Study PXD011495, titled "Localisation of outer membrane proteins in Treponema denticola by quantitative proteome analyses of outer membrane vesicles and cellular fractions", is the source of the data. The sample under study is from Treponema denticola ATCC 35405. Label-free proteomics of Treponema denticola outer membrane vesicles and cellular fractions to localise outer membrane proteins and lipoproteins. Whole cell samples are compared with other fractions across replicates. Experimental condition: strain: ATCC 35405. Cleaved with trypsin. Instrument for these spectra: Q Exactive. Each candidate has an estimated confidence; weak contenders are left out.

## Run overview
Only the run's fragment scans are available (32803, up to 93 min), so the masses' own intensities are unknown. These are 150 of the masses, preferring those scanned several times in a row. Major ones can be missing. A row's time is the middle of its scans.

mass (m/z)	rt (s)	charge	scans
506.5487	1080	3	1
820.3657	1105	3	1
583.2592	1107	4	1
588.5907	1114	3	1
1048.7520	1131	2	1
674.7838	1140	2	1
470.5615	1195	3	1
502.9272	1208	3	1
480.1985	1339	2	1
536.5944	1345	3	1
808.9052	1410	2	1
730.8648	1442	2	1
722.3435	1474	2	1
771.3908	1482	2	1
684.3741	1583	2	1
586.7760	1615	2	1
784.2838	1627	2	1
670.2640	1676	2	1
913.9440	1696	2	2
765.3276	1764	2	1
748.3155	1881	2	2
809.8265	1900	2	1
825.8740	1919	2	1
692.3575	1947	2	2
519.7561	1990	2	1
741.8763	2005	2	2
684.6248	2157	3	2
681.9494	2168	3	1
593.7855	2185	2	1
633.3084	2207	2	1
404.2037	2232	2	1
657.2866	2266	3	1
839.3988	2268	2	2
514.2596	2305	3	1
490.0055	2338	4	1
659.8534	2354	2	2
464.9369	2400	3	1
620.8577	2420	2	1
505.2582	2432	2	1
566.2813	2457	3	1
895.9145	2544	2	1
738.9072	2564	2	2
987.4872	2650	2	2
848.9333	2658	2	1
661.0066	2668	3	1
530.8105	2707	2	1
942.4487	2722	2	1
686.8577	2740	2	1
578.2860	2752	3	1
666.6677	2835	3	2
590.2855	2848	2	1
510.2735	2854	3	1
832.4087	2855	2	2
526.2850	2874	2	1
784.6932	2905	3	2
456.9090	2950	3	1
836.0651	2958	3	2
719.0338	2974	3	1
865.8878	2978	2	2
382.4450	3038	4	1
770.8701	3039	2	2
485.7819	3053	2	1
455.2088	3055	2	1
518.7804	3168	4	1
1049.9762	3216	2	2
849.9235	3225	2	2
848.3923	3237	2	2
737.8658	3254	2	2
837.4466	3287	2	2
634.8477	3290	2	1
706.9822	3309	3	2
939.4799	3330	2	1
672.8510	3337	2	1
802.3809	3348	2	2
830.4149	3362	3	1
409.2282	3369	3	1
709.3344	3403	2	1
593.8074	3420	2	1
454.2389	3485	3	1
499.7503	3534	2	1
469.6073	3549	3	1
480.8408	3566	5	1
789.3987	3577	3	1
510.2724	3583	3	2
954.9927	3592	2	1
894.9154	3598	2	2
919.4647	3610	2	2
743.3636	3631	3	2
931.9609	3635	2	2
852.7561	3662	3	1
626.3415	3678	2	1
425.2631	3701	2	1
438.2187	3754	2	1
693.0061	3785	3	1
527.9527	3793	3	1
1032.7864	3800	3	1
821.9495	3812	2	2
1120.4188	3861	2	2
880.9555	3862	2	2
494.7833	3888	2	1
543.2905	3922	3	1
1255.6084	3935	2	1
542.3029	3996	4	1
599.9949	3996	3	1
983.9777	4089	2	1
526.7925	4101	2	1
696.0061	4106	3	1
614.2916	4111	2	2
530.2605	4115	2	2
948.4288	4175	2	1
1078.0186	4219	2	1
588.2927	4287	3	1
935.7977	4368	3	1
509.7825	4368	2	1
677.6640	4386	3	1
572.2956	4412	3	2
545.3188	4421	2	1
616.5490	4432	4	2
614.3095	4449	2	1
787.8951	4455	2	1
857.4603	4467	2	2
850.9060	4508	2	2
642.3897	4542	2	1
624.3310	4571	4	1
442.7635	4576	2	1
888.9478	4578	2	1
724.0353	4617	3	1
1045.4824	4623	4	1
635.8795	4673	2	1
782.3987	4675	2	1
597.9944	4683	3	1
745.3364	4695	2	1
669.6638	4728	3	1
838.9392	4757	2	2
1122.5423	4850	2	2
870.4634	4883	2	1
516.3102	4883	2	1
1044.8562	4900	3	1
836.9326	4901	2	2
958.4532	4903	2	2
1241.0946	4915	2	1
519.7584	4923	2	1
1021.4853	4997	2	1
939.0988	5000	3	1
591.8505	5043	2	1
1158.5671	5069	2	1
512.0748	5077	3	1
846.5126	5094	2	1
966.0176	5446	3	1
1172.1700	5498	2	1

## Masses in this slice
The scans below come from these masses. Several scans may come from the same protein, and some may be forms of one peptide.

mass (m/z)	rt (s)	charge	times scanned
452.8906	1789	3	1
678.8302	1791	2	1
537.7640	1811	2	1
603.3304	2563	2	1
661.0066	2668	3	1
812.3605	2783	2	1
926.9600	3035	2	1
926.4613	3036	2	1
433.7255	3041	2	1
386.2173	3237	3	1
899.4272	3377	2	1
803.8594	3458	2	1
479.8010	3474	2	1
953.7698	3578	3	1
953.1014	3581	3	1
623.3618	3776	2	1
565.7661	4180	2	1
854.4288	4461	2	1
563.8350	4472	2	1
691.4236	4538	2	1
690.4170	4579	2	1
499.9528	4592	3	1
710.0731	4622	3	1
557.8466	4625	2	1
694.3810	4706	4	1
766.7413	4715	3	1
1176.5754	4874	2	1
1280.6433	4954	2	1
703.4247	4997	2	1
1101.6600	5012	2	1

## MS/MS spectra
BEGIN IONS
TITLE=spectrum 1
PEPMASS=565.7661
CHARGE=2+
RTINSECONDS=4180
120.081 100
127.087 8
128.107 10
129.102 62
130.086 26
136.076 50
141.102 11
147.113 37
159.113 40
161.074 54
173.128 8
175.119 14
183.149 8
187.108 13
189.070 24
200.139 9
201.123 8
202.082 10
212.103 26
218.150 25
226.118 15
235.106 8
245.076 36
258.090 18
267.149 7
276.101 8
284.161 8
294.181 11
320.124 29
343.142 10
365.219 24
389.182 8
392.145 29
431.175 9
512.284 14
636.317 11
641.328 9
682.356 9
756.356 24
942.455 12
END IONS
Suggested sequence: GMSVDEFFAK
Reliability: very likely
Annotation: 147.11 (y(1)), 218.15 (y(2)), 365.22 (y(3)), 512.28 (y(4)), 641.33 (y(5)), 756.36 (y(6)), 942.46 (y(8)), 189.07 (b(2)), 276.10 (b(3)), 129.10 (y(1)-H2O), 130.09 (y(1)-NH3), 200.14 (y(2)-H2O), 201.12 (y(2)-NH3), 258.09 (b(3)-H2O), 161.07 (a(2)), 159.11 (SV-CO internal), 187.11 (SV internal), 245.08 (DE internal), 392.15 (DEF internal), 431.18 (SVDE internal), 120.08 (F immonium)

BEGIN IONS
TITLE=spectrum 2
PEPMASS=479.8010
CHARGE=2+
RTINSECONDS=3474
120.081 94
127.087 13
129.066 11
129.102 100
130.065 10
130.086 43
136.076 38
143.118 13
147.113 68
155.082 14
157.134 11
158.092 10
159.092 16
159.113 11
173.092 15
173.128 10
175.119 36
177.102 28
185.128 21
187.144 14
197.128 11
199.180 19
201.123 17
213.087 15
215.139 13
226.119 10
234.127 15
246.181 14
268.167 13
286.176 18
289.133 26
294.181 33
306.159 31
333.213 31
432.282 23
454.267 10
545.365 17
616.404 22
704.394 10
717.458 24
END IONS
Suggested sequence: AGLTAIVSVK
Reliability: near certain
Annotation: 147.11 (y(1)), 246.18 (y(2)), 333.21 (y(3)), 432.28 (y(4)), 545.37 (y(5)), 616.40 (y(6)), 717.46 (y(7)), 129.07 (b(2)), 129.10 (y(1)-H2O), 130.09 (y(1)-NH3), 268.17 (LTA-H2O internal), 286.18 (LTA internal)

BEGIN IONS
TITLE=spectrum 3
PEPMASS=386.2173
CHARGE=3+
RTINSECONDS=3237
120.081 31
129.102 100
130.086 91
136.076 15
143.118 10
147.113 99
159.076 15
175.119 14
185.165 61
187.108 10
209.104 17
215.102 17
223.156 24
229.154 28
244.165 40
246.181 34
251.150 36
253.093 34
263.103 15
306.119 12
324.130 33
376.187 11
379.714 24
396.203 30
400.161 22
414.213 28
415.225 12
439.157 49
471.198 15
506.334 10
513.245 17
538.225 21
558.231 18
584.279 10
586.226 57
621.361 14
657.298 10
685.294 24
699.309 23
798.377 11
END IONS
Suggested sequence: LVDAHDFIVK
Reliability: near certain
Annotation: 147.11 (y(1)), 246.18 (y(2)), 506.33 (y(4)), 621.36 (y(5)), 379.71 (y(6)(2+)), 798.38 (b(7)), 129.10 (y(1)-H2O), 130.09 (y(1)-NH3), 229.15 (y(2)-NH3), 185.17 (a(2)), 324.13 (DAH internal), 376.19 (DFI internal), 400.16 (HDF internal), 439.16 (DAHD internal), 471.20 (AHDF internal), 513.25 (HDFI internal), 120.08 (F immonium)

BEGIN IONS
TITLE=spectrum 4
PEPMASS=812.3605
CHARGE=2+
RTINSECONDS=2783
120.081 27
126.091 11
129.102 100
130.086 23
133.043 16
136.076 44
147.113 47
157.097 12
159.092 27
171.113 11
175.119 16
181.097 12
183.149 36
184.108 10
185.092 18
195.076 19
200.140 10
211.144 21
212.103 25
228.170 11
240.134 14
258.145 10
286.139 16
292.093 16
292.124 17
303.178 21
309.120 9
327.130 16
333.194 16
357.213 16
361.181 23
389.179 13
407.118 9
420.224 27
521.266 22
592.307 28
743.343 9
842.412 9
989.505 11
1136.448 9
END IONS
Suggested sequence: NPNDESM[Oxidation]NIATSWK via the M+1 peak
Reliability: very likely
Annotation: 147.11 (y(1)), 333.19 (y(2)), 420.22 (y(3)), 521.27 (y(4)), 592.31 (y(5)), 212.10 (b(2)), 129.10 (y(1)-H2O), 130.09 (y(1)-NH3), 989.51 (y(9)-CH4SO), 195.08 (b(2)-NH3), 309.12 (b(3)-NH3), 184.11 (a(2)), 327.13 (PND internal), 159.09 (W immonium)

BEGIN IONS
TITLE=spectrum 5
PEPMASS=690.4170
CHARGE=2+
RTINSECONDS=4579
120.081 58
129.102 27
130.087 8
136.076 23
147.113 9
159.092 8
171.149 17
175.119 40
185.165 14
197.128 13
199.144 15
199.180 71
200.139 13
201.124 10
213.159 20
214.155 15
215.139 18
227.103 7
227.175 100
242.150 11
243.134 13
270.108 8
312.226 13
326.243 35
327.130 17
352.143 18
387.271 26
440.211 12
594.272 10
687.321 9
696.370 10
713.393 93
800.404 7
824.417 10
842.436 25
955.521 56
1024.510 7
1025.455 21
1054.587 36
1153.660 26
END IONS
Suggested sequence: ILVVLEPNDIVR
Reliability: near certain
Annotation: 175.12 (y(1)), 387.27 (y(3)), 713.39 (y(6)), 842.44 (y(7)), 955.52 (y(8)), 1054.59 (y(9)), 1153.66 (y(10)), 227.18 (b(2)), 326.24 (b(3)), 696.37 (y(6)-NH3), 824.42 (y(7)-H2O), 199.18 (a(2)), 171.15 (VV-CO internal), 185.17 (LV-CO internal), 199.14 (VV internal), 213.16 (LV internal), 215.14 (LE-CO internal), 227.10 (EP internal), 243.13 (LE internal), 312.23 (LVV internal), 327.13 (PND internal), 440.21 (PNDI internal)

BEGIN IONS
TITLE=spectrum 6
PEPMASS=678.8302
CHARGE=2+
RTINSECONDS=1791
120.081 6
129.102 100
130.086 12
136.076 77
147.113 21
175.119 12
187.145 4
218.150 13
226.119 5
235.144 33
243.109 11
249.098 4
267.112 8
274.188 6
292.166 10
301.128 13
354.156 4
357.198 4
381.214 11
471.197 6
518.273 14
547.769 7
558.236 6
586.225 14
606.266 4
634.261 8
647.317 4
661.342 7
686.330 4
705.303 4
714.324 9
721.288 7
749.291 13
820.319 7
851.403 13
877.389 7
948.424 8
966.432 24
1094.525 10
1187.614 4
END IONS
Suggested sequence: VYKDGFEHYAK
Reliability: near certain
Annotation: 147.11 (y(1)), 218.15 (y(2)), 381.21 (y(3)), 518.27 (y(4)), 647.32 (y(5)), 851.40 (y(7)), 966.43 (y(8)), 1094.53 (y(9)), 547.77 (y(9)(2+)), 129.10 (y(1)-H2O), 130.09 (y(1)-NH3), 948.42 (y(8)-H2O), 235.14 (a(2)), 292.17 (YK internal), 301.13 (HY internal), 471.20 (GFEH internal), 120.08 (F immonium), 136.08 (Y immonium)

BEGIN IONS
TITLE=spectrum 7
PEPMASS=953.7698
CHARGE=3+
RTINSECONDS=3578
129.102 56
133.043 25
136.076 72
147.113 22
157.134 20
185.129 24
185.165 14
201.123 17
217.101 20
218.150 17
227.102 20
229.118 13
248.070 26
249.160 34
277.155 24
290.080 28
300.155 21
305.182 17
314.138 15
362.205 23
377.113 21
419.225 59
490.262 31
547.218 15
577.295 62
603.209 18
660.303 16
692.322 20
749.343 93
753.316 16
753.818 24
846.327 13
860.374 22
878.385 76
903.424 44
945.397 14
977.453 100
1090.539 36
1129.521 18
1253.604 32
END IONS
Suggested sequence: LADC[Carbamidomethyl]SLKDPESC[Carbamidomethyl]EVYIVEGDSAGGSAK via the M+2 peak
Reliability: near certain
Annotation: 147.11 (y(1)), 218.15 (y(2)), 305.18 (y(3)), 362.21 (y(4)), 419.23 (y(5)), 490.26 (y(6)), 577.30 (y(7)), 692.32 (y(8)), 749.34 (y(9)), 878.39 (y(10)), 977.45 (y(11)), 1090.54 (y(12)), 1253.60 (y(13)), 185.13 (b(2)), 300.16 (b(3)), 547.22 (b(5)), 660.30 (b(6)), 903.42 (b(8)), 1129.52 (b(10)), 753.32 (b(13)(2+)), 129.10 (y(1)-H2O), 201.12 (y(2)-NH3), 860.37 (y(10)-H2O), 157.13 (a(2)), 227.10 (PE internal), 229.12 (EV internal), 248.07 (C[Carbamidomethyl]S internal), 249.16 (YI-CO internal), 277.16 (YI internal), 290.08 (C[Carbamidomethyl]E internal), 377.11 (ESC[Carbamidomethyl] internal), 603.21 (PESC[Carbamidomethyl]E internal), 133.04 (C(cam) immonium), 136.08 (Y immonium), 753.82 (b(13)(2+) M+1)

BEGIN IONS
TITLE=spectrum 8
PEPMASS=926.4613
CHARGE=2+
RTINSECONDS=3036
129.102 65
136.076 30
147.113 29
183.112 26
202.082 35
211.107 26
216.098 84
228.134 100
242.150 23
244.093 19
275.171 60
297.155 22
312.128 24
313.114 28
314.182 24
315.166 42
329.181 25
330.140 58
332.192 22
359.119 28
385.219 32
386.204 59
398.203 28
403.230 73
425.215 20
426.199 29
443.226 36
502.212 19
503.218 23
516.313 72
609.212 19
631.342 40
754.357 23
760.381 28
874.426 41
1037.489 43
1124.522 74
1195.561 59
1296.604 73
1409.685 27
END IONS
Suggested sequence: INSQLTASYNEDIQGAK
Reliability: near certain
Annotation: 147.11 (y(1)), 275.17 (y(3)), 403.23 (y(4)), 516.31 (y(5)), 631.34 (y(6)), 760.38 (y(7)), 874.43 (y(8)), 1037.49 (y(9)), 1124.52 (y(10)), 1195.56 (y(11)), 1296.60 (y(12)), 1409.69 (y(13)), 228.13 (b(2)), 315.17 (b(3)), 443.23 (b(4)), 129.10 (y(1)-H2O), 385.22 (y(4)-H2O), 386.20 (y(4)-NH3), 211.11 (b(2)-NH3), 297.16 (b(3)-H2O), 425.22 (b(4)-H2O), 426.20 (b(4)-NH3), 202.08 (NS internal), 216.10 (SQ internal), 242.15 (QL internal), 244.09 (NE internal), 312.13 (NSQ-H2O internal), 329.18 (SQL internal), 330.14 (NSQ internal), 359.12 (NED internal), 136.08 (Y immonium)

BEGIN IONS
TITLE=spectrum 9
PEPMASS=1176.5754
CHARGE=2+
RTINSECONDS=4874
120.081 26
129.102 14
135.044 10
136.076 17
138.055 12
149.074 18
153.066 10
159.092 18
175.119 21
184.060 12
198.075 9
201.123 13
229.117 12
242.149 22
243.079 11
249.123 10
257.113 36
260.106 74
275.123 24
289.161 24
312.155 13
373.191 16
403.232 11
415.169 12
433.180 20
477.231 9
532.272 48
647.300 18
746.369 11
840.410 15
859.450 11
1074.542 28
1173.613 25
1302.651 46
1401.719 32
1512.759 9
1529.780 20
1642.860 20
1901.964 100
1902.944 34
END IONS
Suggested sequence: EVTFAFEGGISQFVSYLNESK
Reliability: toss-up
Annotation: 840.41 (y(7)), 229.12 (b(2)), 477.23 (b(4)), 1512.76 (b(14)), 129.10 (y(1)-H2O), 312.16 (b(3)-H2O), 201.12 (a(2)), 120.08 (F immonium), 136.08 (Y immonium)

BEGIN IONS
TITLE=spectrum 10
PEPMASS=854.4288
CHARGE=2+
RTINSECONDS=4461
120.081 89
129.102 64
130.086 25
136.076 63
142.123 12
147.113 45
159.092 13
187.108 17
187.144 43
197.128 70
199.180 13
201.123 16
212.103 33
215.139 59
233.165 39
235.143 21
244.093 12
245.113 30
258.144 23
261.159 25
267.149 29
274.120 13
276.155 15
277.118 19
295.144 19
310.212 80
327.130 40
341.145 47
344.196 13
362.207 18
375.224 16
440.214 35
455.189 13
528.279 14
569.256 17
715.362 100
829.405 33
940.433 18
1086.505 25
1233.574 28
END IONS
Suggested sequence: LTLFFEQNPNEVEK
Reliability: very likely
Annotation: 147.11 (y(1)), 276.16 (y(2)), 375.22 (y(3)), 715.36 (y(6)), 829.41 (y(7)), 1086.51 (y(9)), 1233.57 (y(10)), 215.14 (b(2)), 129.10 (y(1)-H2O), 130.09 (y(1)-NH3), 258.14 (y(2)-H2O), 940.43 (y(8)-NH3), 197.13 (b(2)-H2O), 310.21 (b(3)-H2O), 187.14 (a(2)), 212.10 (NP internal), 233.17 (LF-CO internal), 244.09 (NE internal), 261.16 (LF internal), 267.15 (FF-CO internal), 277.12 (FE internal), 295.14 (FF internal), 341.15 (PNE internal), 344.20 (TLF-H2O internal), 362.21 (TLF internal), 440.21 (PNEV internal), 455.19 (NPNE internal), 569.26 (PNEVE internal), 120.08 (F immonium)

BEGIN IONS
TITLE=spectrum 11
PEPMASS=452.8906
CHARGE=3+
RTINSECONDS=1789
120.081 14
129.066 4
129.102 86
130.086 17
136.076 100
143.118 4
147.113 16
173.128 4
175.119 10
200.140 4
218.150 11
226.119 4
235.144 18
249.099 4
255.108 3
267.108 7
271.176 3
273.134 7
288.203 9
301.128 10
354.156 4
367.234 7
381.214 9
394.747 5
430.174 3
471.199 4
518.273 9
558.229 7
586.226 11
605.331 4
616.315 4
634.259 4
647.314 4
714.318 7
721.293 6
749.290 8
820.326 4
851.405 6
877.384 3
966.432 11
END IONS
Same neutral mass as scan 6, at another charge and at about the same time. Recurring here: that scan's y(1), y(2), y(3), y(4), y(5), y(7) and y(8).
Suggested sequence: VYKDGFEHYAK
Reliability: near certain
Annotation: 147.11 (y(1)), 218.15 (y(2)), 381.21 (y(3)), 518.27 (y(4)), 647.31 (y(5)), 851.41 (y(7)), 966.43 (y(8)), 129.10 (y(1)-H2O), 130.09 (y(1)-NH3), 200.14 (y(2)-H2O), 235.14 (a(2)), 249.10 (EH-H2O internal), 267.11 (EH internal), 273.13 (HY-CO internal), 301.13 (HY internal), 430.17 (EHY internal), 471.20 (GFEH internal), 120.08 (F immonium), 136.08 (Y immonium)

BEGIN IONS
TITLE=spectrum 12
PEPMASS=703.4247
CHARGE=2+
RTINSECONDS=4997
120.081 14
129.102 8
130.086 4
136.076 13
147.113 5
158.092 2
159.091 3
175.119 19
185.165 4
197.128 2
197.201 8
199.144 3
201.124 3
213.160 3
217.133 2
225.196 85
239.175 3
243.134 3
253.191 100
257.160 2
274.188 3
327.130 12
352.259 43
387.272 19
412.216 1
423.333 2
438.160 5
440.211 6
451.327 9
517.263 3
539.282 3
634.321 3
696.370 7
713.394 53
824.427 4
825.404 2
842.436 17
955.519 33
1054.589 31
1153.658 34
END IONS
Relative to scan 5, this peptide measures about 26.02 Da heavier. Recurring here: that scan's y(1), y(3), y(6), y(7), y(8), y(9) and y(10). Moved by the same mass: scan 5's b(2) to 253.19, b(3) to 352.26.
Suggested sequence: [Delta:H(2)C(2)]-ILVVLEPNDIVR
Reliability: very likely
Annotation: 175.12 (y(1)), 274.19 (y(2)), 387.27 (y(3)), 713.39 (y(6)), 842.44 (y(7)), 955.52 (y(8)), 1054.59 (y(9)), 1153.66 (y(10)), 253.19 (b(2)), 352.26 (b(3)), 451.33 (b(4)), 158.09 (y(1)-NH3), 257.16 (y(2)-NH3), 696.37 (y(6)-NH3), 824.43 (y(7)-H2O), 825.40 (y(7)-NH3), 225.20 (a(2)), 423.33 (a(4)), 185.17 (LV-CO internal), 199.14 (VV internal), 213.16 (LV internal), 243.13 (LE internal), 327.13 (PND internal), 440.21 (PNDI internal), 539.28 (PNDIV internal)

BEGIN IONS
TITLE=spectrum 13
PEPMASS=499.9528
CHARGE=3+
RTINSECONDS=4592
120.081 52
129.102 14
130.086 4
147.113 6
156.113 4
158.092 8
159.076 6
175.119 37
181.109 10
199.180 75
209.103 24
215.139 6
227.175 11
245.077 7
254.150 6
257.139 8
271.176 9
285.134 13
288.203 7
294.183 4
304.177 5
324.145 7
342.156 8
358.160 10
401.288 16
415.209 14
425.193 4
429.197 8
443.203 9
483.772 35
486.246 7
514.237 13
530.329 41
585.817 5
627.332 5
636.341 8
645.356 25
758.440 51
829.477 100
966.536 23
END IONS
Suggested sequence: IITGFHAIDEILR
Reliability: near certain
Annotation: 175.12 (y(1)), 288.20 (y(2)), 401.29 (y(3)), 530.33 (y(4)), 645.36 (y(5)), 758.44 (y(6)), 829.48 (y(7)), 966.54 (y(8)), 483.77 (y(8)(2+)), 585.82 (y(10)(2+)), 636.34 (y(11)(2+)), 227.18 (b(2)), 158.09 (y(1)-NH3), 271.18 (y(2)-NH3), 627.33 (y(11)-H2O(2+)), 199.18 (a(2)), 159.08 (TG internal), 181.11 (HA-CO internal), 209.10 (HA internal), 215.14 (IT internal), 245.08 (DE internal), 257.14 (FH-CO internal), 285.13 (FH internal), 342.16 (GFH internal), 358.16 (IDE internal), 429.20 (AIDE internal), 443.20 (TGFH internal), 120.08 (F immonium)

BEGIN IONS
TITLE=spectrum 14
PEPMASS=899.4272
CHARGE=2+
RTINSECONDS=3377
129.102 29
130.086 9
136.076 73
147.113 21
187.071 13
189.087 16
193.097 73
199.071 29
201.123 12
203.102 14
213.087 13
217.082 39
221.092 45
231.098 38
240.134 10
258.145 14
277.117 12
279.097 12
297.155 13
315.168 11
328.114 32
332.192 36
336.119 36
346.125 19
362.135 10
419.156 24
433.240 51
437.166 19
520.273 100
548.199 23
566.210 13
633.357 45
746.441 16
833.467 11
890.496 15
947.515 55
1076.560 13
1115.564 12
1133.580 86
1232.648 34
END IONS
Suggested sequence: GYDTEVGEGGSLLSTGQK
Reliability: near certain
Annotation: 147.11 (y(1)), 332.19 (y(3)), 433.24 (y(4)), 520.27 (y(5)), 633.36 (y(6)), 746.44 (y(7)), 833.47 (y(8)), 890.50 (y(9)), 947.52 (y(10)), 1076.56 (y(11)), 1133.58 (y(12)), 1232.65 (y(13)), 221.09 (b(2)), 336.12 (b(3)), 437.17 (b(4)), 566.21 (b(5)), 129.10 (y(1)-H2O), 130.09 (y(1)-NH3), 258.15 (y(2)-NH3), 315.17 (y(3)-NH3), 1115.56 (y(12)-H2O), 419.16 (b(4)-H2O), 548.20 (b(5)-H2O), 193.10 (a(2)), 187.07 (GE internal), 189.09 (ST internal), 199.07 (DT-H2O internal), 201.12 (SL internal), 203.10 (TE-CO internal), 213.09 (TE-H2O internal), 217.08 (DT internal), 231.10 (TE internal), 279.10 (YD internal), 328.11 (DTE-H2O internal), 346.13 (DTE internal), 136.08 (Y immonium)

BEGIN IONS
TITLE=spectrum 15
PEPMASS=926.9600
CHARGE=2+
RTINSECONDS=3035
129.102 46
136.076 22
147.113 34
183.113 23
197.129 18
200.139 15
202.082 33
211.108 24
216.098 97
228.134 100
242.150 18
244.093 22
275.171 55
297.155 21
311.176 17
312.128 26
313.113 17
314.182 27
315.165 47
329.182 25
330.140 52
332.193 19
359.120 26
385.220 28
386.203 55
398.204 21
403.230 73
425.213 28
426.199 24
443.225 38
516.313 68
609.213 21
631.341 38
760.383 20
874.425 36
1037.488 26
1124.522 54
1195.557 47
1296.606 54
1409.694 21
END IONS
Suggested sequence: INSQLTASYNEDIQGAK via the M+1 peak
Reliability: near certain
Annotation: 147.11 (y(1)), 275.17 (y(3)), 403.23 (y(4)), 516.31 (y(5)), 631.34 (y(6)), 760.38 (y(7)), 874.43 (y(8)), 1037.49 (y(9)), 1124.52 (y(10)), 1195.56 (y(11)), 1296.61 (y(12)), 1409.69 (y(13)), 228.13 (b(2)), 315.17 (b(3)), 443.23 (b(4)), 129.10 (y(1)-H2O), 385.22 (y(4)-H2O), 386.20 (y(4)-NH3), 211.11 (b(2)-NH3), 297.16 (b(3)-H2O), 425.21 (b(4)-H2O), 426.20 (b(4)-NH3), 200.14 (a(2)), 202.08 (NS internal), 216.10 (SQ internal), 242.15 (QL internal), 244.09 (NE internal), 312.13 (NSQ-H2O internal), 329.18 (SQL internal), 330.14 (NSQ internal), 359.12 (NED internal), 136.08 (Y immonium)

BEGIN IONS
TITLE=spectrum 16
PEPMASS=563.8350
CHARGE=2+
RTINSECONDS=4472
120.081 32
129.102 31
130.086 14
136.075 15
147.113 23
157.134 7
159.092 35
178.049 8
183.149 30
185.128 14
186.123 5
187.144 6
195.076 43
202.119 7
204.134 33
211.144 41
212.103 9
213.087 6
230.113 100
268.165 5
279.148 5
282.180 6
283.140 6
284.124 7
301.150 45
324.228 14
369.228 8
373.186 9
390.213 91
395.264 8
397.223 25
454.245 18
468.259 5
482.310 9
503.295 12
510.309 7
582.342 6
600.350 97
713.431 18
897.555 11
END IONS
Suggested sequence: TQAILPLWGK
Reliability: near certain
Annotation: 147.11 (y(1)), 204.13 (y(2)), 390.21 (y(3)), 503.30 (y(4)), 600.35 (y(5)), 713.43 (y(6)), 897.56 (y(8)), 230.11 (b(2)), 301.15 (b(3)), 129.10 (y(1)-H2O), 130.09 (y(1)-NH3), 186.12 (y(2)-H2O), 373.19 (y(3)-NH3), 212.10 (b(2)-H2O), 213.09 (b(2)-NH3), 283.14 (b(3)-H2O), 284.12 (b(3)-NH3), 202.12 (a(2)), 157.13 (AI-CO internal), 183.15 (LP-CO internal), 185.13 (AI internal), 211.14 (LP internal), 324.23 (ILP internal), 395.26 (AILP internal), 397.22 (PLW internal), 454.25 (PLWG internal), 510.31 (LPLW internal), 159.09 (W immonium)

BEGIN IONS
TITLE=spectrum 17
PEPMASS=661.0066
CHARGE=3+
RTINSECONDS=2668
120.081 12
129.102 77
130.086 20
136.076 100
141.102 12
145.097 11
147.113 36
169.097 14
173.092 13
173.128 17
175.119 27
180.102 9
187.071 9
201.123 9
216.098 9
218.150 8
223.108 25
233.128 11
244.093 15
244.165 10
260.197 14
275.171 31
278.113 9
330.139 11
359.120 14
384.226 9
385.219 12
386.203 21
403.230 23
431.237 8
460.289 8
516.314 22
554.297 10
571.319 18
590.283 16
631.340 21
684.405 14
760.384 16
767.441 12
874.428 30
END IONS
Suggested sequence: KINSQLTASYNEDIQGAK via the M+1 peak
Reliability: near certain
Annotation: 147.11 (y(1)), 218.15 (y(2)), 275.17 (y(3)), 403.23 (y(4)), 516.31 (y(5)), 631.34 (y(6)), 760.38 (y(7)), 874.43 (y(8)), 571.32 (b(5)), 684.41 (b(6)), 129.10 (y(1)-H2O), 130.09 (y(1)-NH3), 201.12 (y(2)-NH3), 385.22 (y(4)-H2O), 386.20 (y(4)-NH3), 554.30 (b(5)-NH3), 767.44 (b(7)-H2O), 384.23 (b(7)-H2O(2+)), 145.10 (TA-CO internal), 173.09 (TA internal), 216.10 (SQ internal), 244.09 (NE internal), 278.11 (YN internal), 330.14 (NSQ internal), 359.12 (NED internal), 136.08 (Y immonium)

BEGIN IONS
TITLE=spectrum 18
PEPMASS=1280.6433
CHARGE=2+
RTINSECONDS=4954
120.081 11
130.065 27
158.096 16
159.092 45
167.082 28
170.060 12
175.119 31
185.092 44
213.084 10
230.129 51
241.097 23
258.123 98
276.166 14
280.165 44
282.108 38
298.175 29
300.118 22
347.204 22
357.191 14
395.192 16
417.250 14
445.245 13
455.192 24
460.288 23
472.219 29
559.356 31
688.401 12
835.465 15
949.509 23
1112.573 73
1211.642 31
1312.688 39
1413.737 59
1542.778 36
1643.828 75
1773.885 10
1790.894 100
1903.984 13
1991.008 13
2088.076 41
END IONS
Suggested sequence: WAVDPSIFTETTVYNFEVLATR via the M+1 peak
Reliability: near certain
Annotation: 175.12 (y(1)), 276.17 (y(2)), 347.20 (y(3)), 460.29 (y(4)), 559.36 (y(5)), 688.40 (y(6)), 835.47 (y(7)), 949.51 (y(8)), 1112.57 (y(9)), 1211.64 (y(10)), 1312.69 (y(11)), 1413.74 (y(12)), 1542.78 (y(13)), 1643.83 (y(14)), 1790.89 (y(15)), 1903.98 (y(16)), 1991.01 (y(17)), 2088.08 (y(18)), 258.12 (b(2)), 357.19 (b(3)), 472.22 (b(4)), 230.13 (a(2)), 167.08 (PS-H2O internal), 185.09 (PS internal), 280.17 (PSI-H2O internal), 282.11 (DPS-H2O internal), 298.18 (PSI internal), 300.12 (DPS internal), 445.25 (PSIF internal), 120.08 (F immonium), 159.09 (W immonium)

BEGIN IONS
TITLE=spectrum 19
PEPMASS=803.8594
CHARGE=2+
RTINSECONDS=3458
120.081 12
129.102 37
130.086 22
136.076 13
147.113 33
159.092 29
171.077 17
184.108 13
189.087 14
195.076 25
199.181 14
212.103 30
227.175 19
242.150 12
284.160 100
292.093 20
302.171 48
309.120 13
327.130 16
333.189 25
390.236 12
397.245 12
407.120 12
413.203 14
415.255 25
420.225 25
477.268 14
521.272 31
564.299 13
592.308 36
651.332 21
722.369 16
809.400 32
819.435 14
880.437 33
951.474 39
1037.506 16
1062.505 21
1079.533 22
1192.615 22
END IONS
Suggested sequence: NPNDESMNIATSWK
Reliability: near certain
Annotation: 147.11 (y(1)), 333.19 (y(2)), 420.23 (y(3)), 521.27 (y(4)), 592.31 (y(5)), 819.44 (y(7)), 1037.51 (y(9)), 212.10 (b(2)), 129.10 (y(1)-H2O), 130.09 (y(1)-NH3), 195.08 (b(2)-NH3), 309.12 (b(3)-NH3), 184.11 (a(2)), 327.13 (PND internal), 159.09 (W immonium)

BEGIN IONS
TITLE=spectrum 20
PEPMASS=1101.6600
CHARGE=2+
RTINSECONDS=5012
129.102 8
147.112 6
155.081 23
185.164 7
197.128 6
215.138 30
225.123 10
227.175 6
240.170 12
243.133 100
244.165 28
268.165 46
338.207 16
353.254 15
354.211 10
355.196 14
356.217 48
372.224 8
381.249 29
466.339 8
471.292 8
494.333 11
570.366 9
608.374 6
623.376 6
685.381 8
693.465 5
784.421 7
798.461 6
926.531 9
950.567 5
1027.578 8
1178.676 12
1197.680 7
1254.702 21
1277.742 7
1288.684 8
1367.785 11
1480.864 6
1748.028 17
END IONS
Suggested sequence: ELLVPGILLGGLTGALDVVQPK
Reliability: near certain
Annotation: 147.11 (y(1)), 244.17 (y(2)), 372.22 (y(3)), 471.29 (y(4)), 570.37 (y(5)), 685.38 (y(6)), 926.53 (y(9)), 1027.58 (y(10)), 1197.68 (y(12)), 1254.70 (y(13)), 1367.79 (y(14)), 1480.86 (y(15)), 1748.03 (y(18)), 243.13 (b(2)), 356.22 (b(3)), 129.10 (y(1)-H2O), 354.21 (y(3)-H2O), 355.20 (y(3)-NH3), 225.12 (b(2)-H2O), 338.21 (b(3)-H2O), 215.14 (a(2)), 155.08 (PG internal), 197.13 (VP internal), 227.18 (LL internal), 268.17 (PGI internal), 381.25 (PGIL internal), 494.33 (PGILL internal)

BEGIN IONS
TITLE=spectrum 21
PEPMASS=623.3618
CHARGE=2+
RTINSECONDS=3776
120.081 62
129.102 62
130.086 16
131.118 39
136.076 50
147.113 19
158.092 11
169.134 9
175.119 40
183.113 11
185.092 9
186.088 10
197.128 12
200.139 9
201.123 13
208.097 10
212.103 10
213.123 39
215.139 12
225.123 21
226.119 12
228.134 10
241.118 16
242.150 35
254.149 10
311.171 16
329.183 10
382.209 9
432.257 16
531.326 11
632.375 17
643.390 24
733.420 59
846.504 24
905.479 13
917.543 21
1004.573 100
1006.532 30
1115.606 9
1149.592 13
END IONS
Suggested sequence: IQSAITTVLSGR
Reliability: near certain
Annotation: 175.12 (y(1)), 432.26 (y(4)), 531.33 (y(5)), 632.38 (y(6)), 733.42 (y(7)), 846.50 (y(8)), 917.54 (y(9)), 1004.57 (y(10)), 242.15 (b(2)), 329.18 (b(3)), 158.09 (y(1)-NH3), 1115.61 (y(11)-NH3), 225.12 (b(2)-NH3), 311.17 (b(3)-H2O), 382.21 (b(4)-H2O), 183.11 (TV-H2O internal), 197.13 (IT-H2O internal), 201.12 (TV internal), 215.14 (IT internal)

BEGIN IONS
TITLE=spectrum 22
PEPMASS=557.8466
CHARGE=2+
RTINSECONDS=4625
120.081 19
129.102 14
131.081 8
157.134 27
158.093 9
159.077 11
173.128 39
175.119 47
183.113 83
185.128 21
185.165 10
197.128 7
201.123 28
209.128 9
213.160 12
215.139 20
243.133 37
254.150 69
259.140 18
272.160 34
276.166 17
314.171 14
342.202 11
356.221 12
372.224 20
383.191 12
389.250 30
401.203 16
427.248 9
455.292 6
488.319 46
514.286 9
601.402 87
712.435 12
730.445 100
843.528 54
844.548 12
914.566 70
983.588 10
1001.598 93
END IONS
Suggested sequence: ISALELVLTR
Reliability: near certain
Annotation: 175.12 (y(1)), 276.17 (y(2)), 389.25 (y(3)), 488.32 (y(4)), 601.40 (y(5)), 730.45 (y(6)), 843.53 (y(7)), 914.57 (y(8)), 1001.60 (y(9)), 201.12 (b(2)), 272.16 (b(3)), 514.29 (b(5)), 158.09 (y(1)-NH3), 259.14 (y(2)-NH3), 372.22 (y(3)-NH3), 712.44 (y(6)-H2O), 983.59 (y(9)-H2O), 183.11 (b(2)-H2O), 254.15 (b(3)-H2O), 173.13 (a(2)), 131.08 (SA-CO internal), 157.13 (AL-CO internal), 159.08 (SA internal), 185.13 (AL internal), 185.17 (LV-CO internal), 197.13 (LT-H2O internal), 213.16 (LV internal), 215.14 (LT internal), 243.13 (LE internal), 314.17 (ALE internal), 342.20 (ELV internal), 356.22 (LEL internal), 401.20 (SALE internal)

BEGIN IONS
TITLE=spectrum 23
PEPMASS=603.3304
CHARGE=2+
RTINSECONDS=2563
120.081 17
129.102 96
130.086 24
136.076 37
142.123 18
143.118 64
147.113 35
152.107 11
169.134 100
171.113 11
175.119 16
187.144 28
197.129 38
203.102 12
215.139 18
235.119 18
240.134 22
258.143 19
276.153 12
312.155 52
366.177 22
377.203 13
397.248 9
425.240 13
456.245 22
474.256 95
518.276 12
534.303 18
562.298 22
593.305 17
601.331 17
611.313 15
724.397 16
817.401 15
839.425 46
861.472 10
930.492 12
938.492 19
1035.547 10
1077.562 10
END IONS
Suggested sequence: GIPVDIHPTEK
Reliability: near certain
Annotation: 147.11 (y(1)), 276.15 (y(2)), 377.20 (y(3)), 474.26 (y(4)), 611.31 (y(5)), 724.40 (y(6)), 839.43 (y(7)), 938.49 (y(8)), 1035.55 (y(9)), 518.28 (y(9)(2+)), 171.11 (b(2)), 129.10 (y(1)-H2O), 130.09 (y(1)-NH3), 258.14 (y(2)-H2O), 456.25 (y(4)-H2O), 593.31 (y(5)-H2O), 143.12 (a(2)), 169.13 (PV-CO internal), 197.13 (PV internal), 235.12 (HP internal), 312.16 (PVD internal), 366.18 (DIH internal), 425.24 (IPVD internal), 562.30 (PVDIH internal)

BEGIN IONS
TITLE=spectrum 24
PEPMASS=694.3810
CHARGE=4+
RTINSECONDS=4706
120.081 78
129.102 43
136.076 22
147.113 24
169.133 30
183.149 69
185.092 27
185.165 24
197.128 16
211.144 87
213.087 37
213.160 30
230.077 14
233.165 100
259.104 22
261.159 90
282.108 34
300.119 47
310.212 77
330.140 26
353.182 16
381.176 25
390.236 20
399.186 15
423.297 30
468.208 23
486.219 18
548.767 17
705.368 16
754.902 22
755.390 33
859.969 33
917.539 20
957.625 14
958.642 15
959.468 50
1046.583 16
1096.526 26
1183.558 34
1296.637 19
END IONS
Suggested sequence: no reliable match

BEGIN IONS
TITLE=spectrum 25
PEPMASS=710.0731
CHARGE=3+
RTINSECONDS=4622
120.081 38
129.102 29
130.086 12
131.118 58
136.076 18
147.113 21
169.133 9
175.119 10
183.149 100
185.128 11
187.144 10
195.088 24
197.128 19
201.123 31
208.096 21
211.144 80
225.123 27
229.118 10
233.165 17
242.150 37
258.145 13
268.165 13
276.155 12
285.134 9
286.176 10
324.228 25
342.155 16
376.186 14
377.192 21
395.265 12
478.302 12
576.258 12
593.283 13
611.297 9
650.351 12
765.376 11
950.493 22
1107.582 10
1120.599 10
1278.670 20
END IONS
Suggested sequence: LQPIIATLGTGIGKDFNIEK
Reliability: very likely
Annotation: 147.11 (y(1)), 276.16 (y(2)), 650.35 (y(5)), 765.38 (y(6)), 950.49 (y(8)), 1120.60 (y(10)), 1278.67 (y(12)), 242.15 (b(2)), 129.10 (y(1)-H2O), 130.09 (y(1)-NH3), 258.15 (y(2)-H2O), 225.12 (b(2)-NH3), 268.17 (IAT-H2O internal), 286.18 (IAT internal), 324.23 (PII internal), 395.27 (PIIA internal), 120.08 (F immonium)

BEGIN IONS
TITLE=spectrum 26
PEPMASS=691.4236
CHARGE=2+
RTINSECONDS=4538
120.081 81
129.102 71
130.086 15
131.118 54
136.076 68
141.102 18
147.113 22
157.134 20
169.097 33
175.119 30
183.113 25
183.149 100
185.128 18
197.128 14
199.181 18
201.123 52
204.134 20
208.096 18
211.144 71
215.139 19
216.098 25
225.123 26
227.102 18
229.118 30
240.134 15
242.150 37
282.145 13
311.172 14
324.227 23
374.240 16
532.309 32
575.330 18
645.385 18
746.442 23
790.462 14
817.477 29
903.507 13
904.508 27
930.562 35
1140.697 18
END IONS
Against scan 25, the neutral mass is about 746.36 Da lighter. Recurring here: that scan's b(2) and y(1). Shifted by that mass: scan 25's y(8) to 204.13 (y(2) here), y(10) to 374.24 (y(4) here), y(12) to 532.31 (y(6) here).
Suggested sequence: LQPIIATLGTGIGK
Reliability: near certain
Annotation: 147.11 (y(1)), 204.13 (y(2)), 374.24 (y(4)), 532.31 (y(6)), 746.44 (y(8)), 817.48 (y(9)), 930.56 (y(10)), 1140.70 (y(12)), 242.15 (b(2)), 129.10 (y(1)-H2O), 130.09 (y(1)-NH3), 225.12 (b(2)-NH3), 216.10 (GTG internal), 324.23 (PII internal)

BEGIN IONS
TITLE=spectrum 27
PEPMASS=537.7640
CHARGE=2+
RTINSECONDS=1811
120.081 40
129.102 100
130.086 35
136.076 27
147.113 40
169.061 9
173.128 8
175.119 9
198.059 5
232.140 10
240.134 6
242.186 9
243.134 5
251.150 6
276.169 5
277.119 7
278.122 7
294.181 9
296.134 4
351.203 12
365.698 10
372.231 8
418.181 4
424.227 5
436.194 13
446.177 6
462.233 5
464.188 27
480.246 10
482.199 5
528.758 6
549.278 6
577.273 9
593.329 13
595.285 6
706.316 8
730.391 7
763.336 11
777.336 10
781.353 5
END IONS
Suggested sequence: EGGTHLEGFK
Reliability: near certain
Annotation: 147.11 (y(1)), 294.18 (y(2)), 351.20 (y(3)), 480.25 (y(4)), 593.33 (y(5)), 730.39 (y(6)), 365.70 (y(6)(2+)), 482.20 (b(5)), 595.29 (b(6)), 781.35 (b(8)), 129.10 (y(1)-H2O), 130.09 (y(1)-NH3), 276.17 (y(2)-H2O), 462.23 (y(4)-H2O), 169.06 (b(2)-H2O), 464.19 (b(5)-H2O), 577.27 (b(6)-H2O), 706.32 (b(7)-H2O), 763.34 (b(8)-H2O), 528.76 (precursor-H2O(2+)), 243.13 (LE internal), 251.15 (HL internal), 296.13 (GTH internal), 120.08 (F immonium)

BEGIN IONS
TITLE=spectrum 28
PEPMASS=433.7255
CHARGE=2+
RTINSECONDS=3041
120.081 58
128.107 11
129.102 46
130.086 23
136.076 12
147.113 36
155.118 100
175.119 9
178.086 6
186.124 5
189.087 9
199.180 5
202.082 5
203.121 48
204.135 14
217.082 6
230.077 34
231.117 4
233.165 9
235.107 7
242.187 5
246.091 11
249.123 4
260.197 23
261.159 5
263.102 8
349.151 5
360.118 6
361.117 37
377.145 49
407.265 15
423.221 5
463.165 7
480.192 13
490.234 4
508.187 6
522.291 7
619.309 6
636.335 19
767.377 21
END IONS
Suggested sequence: VMNDFLK
Reliability: near certain
Annotation: 147.11 (y(1)), 260.20 (y(2)), 407.27 (y(3)), 522.29 (y(4)), 636.34 (y(5)), 767.38 (y(6)), 231.12 (b(2)), 129.10 (y(1)-H2O), 130.09 (y(1)-NH3), 242.19 (y(2)-H2O), 619.31 (y(5)-NH3), 203.12 (a(2)), 361.12 (MND internal), 377.15 (NDF internal), 490.23 (NDFL internal), 508.19 (MNDF internal), 120.08 (F immonium)

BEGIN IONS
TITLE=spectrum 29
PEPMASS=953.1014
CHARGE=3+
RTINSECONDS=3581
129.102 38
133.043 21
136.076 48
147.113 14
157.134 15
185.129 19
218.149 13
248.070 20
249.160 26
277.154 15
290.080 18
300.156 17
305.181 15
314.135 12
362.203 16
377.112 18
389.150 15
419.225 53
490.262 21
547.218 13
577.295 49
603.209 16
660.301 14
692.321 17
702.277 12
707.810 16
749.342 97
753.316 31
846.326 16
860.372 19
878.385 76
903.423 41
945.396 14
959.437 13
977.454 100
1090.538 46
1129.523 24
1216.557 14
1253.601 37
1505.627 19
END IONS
Suggested sequence: LADC[Carbamidomethyl]SLKDPESC[Carbamidomethyl]EVYIVEGDSAGGSAK
Reliability: near certain
Annotation: 147.11 (y(1)), 218.15 (y(2)), 305.18 (y(3)), 362.20 (y(4)), 419.23 (y(5)), 490.26 (y(6)), 577.30 (y(7)), 692.32 (y(8)), 749.34 (y(9)), 878.39 (y(10)), 977.45 (y(11)), 1090.54 (y(12)), 1253.60 (y(13)), 185.13 (b(2)), 300.16 (b(3)), 547.22 (b(5)), 660.30 (b(6)), 903.42 (b(8)), 1129.52 (b(10)), 1216.56 (b(11)), 1505.63 (b(13)), 753.32 (b(13)(2+)), 129.10 (y(1)-H2O), 860.37 (y(10)-H2O), 959.44 (y(11)-H2O), 157.13 (a(2)), 248.07 (C[Carbamidomethyl]S internal), 249.16 (YI-CO internal), 277.15 (YI internal), 290.08 (C[Carbamidomethyl]E internal), 314.14 (PES internal), 377.11 (ESC[Carbamidomethyl] internal), 389.15 (C[Carbamidomethyl]EV internal), 603.21 (PESC[Carbamidomethyl]E internal), 702.28 (PESC[Carbamidomethyl]EV internal), 133.04 (C(cam) immonium), 136.08 (Y immonium)

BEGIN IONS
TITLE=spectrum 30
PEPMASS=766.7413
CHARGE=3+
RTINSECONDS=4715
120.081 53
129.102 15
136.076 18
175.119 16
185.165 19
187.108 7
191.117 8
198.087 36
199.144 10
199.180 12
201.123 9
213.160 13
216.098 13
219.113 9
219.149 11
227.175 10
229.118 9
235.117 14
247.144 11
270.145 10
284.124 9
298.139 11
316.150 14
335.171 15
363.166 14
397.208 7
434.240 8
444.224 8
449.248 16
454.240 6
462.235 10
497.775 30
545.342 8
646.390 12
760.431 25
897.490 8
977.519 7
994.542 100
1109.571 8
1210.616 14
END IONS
Suggested sequence: GSAFVVILDSVTDPHNTGSIIR
Reliability: near certain
Annotation: 175.12 (y(1)), 545.34 (y(5)), 646.39 (y(6)), 760.43 (y(7)), 897.49 (y(8)), 449.25 (y(8)(2+)), 994.54 (y(9)), 497.78 (y(9)(2+)), 1109.57 (y(10)), 1210.62 (y(11)), 216.10 (b(3)), 363.17 (b(4)), 462.24 (b(5)), 977.52 (y(9)-NH3), 198.09 (b(3)-H2O), 444.22 (b(5)-H2O), 335.17 (a(4)), 434.24 (a(5)), 185.17 (VI-CO internal), 187.11 (SV internal), 191.12 (AF-CO internal), 199.14 (VV internal), 199.18 (IL-CO internal), 201.12 (VT internal), 213.16 (VI internal), 219.11 (AF internal), 219.15 (FV-CO internal), 227.18 (IL internal), 229.12 (LD internal), 235.12 (PH internal), 247.14 (FV internal), 298.14 (LDS-H2O internal), 316.15 (LDS internal), 120.08 (F immonium)

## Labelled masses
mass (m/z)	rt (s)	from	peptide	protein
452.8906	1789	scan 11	VYKDGFEHYAK	gyrB
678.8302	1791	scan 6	VYKDGFEHYAK	gyrB
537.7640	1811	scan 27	EGGTHLEGFK	gyrB
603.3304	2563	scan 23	GIPVDIHPTEK	gyrB
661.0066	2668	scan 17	KINSQLTASYNEDIQGAK via the M+1 peak	ABC transporter, ATP-binding/permease protein (Q73IZ6)
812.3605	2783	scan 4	NPNDESM[Oxidation]NIATSWK via the M+1 peak	DUF2804 domain-containing protein (Q73N19)
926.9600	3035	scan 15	INSQLTASYNEDIQGAK via the M+1 peak	ABC transporter, ATP-binding/permease protein (Q73IZ6)
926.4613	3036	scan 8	INSQLTASYNEDIQGAK	ABC transporter, ATP-binding/permease protein (Q73IZ6)
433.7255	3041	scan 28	VMNDFLK	gyrB
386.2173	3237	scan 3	LVDAHDFIVK	ABC transporter, ATP-binding/permease protein (Q73IZ6)
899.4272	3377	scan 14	GYDTEVGEGGSLLSTGQK	ABC transporter, ATP-binding/permease protein (Q73IZ6)
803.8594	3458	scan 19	NPNDESMNIATSWK	DUF2804 domain-containing protein (Q73N19)
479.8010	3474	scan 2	AGLTAIVSVK	gyrB
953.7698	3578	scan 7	LADC[Carbamidomethyl]SLKDPESC[Carbamidomethyl]EVYIVEGDSAGGSAK via the M+2 peak	gyrB
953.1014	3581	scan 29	LADC[Carbamidomethyl]SLKDPESC[Carbamidomethyl]EVYIVEGDSAGGSAK	gyrB
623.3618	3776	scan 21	IQSAITTVLSGR	ABC transporter, ATP-binding/permease protein (Q73IZ6)
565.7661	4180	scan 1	GMSVDEFFAK	RNA methyltransferase, TrmH family, group 3 (Q73MR5)
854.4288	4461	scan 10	LTLFFEQNPNEVEK	gyrB
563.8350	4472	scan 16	TQAILPLWGK	gyrB
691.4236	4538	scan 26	LQPIIATLGTGIGK	gyrB
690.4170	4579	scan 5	ILVVLEPNDIVR	gyrB
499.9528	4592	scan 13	IITGFHAIDEILR	RNA methyltransferase, TrmH family, group 3 (Q73MR5)
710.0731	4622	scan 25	LQPIIATLGTGIGKDFNIEK	gyrB
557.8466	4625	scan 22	ISALELVLTR	gyrB
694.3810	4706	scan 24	no label	-
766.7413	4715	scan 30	GSAFVVILDSVTDPHNTGSIIR	RNA methyltransferase, TrmH family, group 3 (Q73MR5)
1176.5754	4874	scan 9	EVTFAFEGGISQFVSYLNESK (uncertain)	gyrB, if the peptide is right
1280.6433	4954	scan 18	WAVDPSIFTETTVYNFEVLATR via the M+1 peak	gyrB
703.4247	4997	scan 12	[Delta:H(2)C(2)]-ILVVLEPNDIVR	gyrB
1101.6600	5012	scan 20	ELLVPGILLGGLTGALDVVQPK	ABC transporter, ATP-binding/permease protein (Q73IZ6)

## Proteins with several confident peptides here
- Scans 1, 13 and 30: 3 peptides of RNA methyltransferase, TrmH family, group 3 (TDE_1443, Q73MR5). These scans cover residues 4-16, 94-103 and 108-129 of its 258 residues.
- Scans 2, 5, 6, 7, 10, 11, 12, 16, 18, 22, 23, 25, 26, 27, 28 and 29: 13 peptides of DNA gyrase subunit B (gyrB, O87545). These scans cover residues 59-70, 77-97, 134-144, 169-190, 279-288, 294-300, 322-331, 362-375, 412-438, 445-454 and 472-491 of its 638 residues. Scan 9 may belong here too.
- Scans 3, 8, 14, 15, 17, 20 and 21: 6 peptides of ABC transporter, ATP-binding/permease protein (TDE_2781, Q73IZ6). These scans cover residues 30-51, 203-220, 473-482, 486-503 and 536-547 of its 609 residues.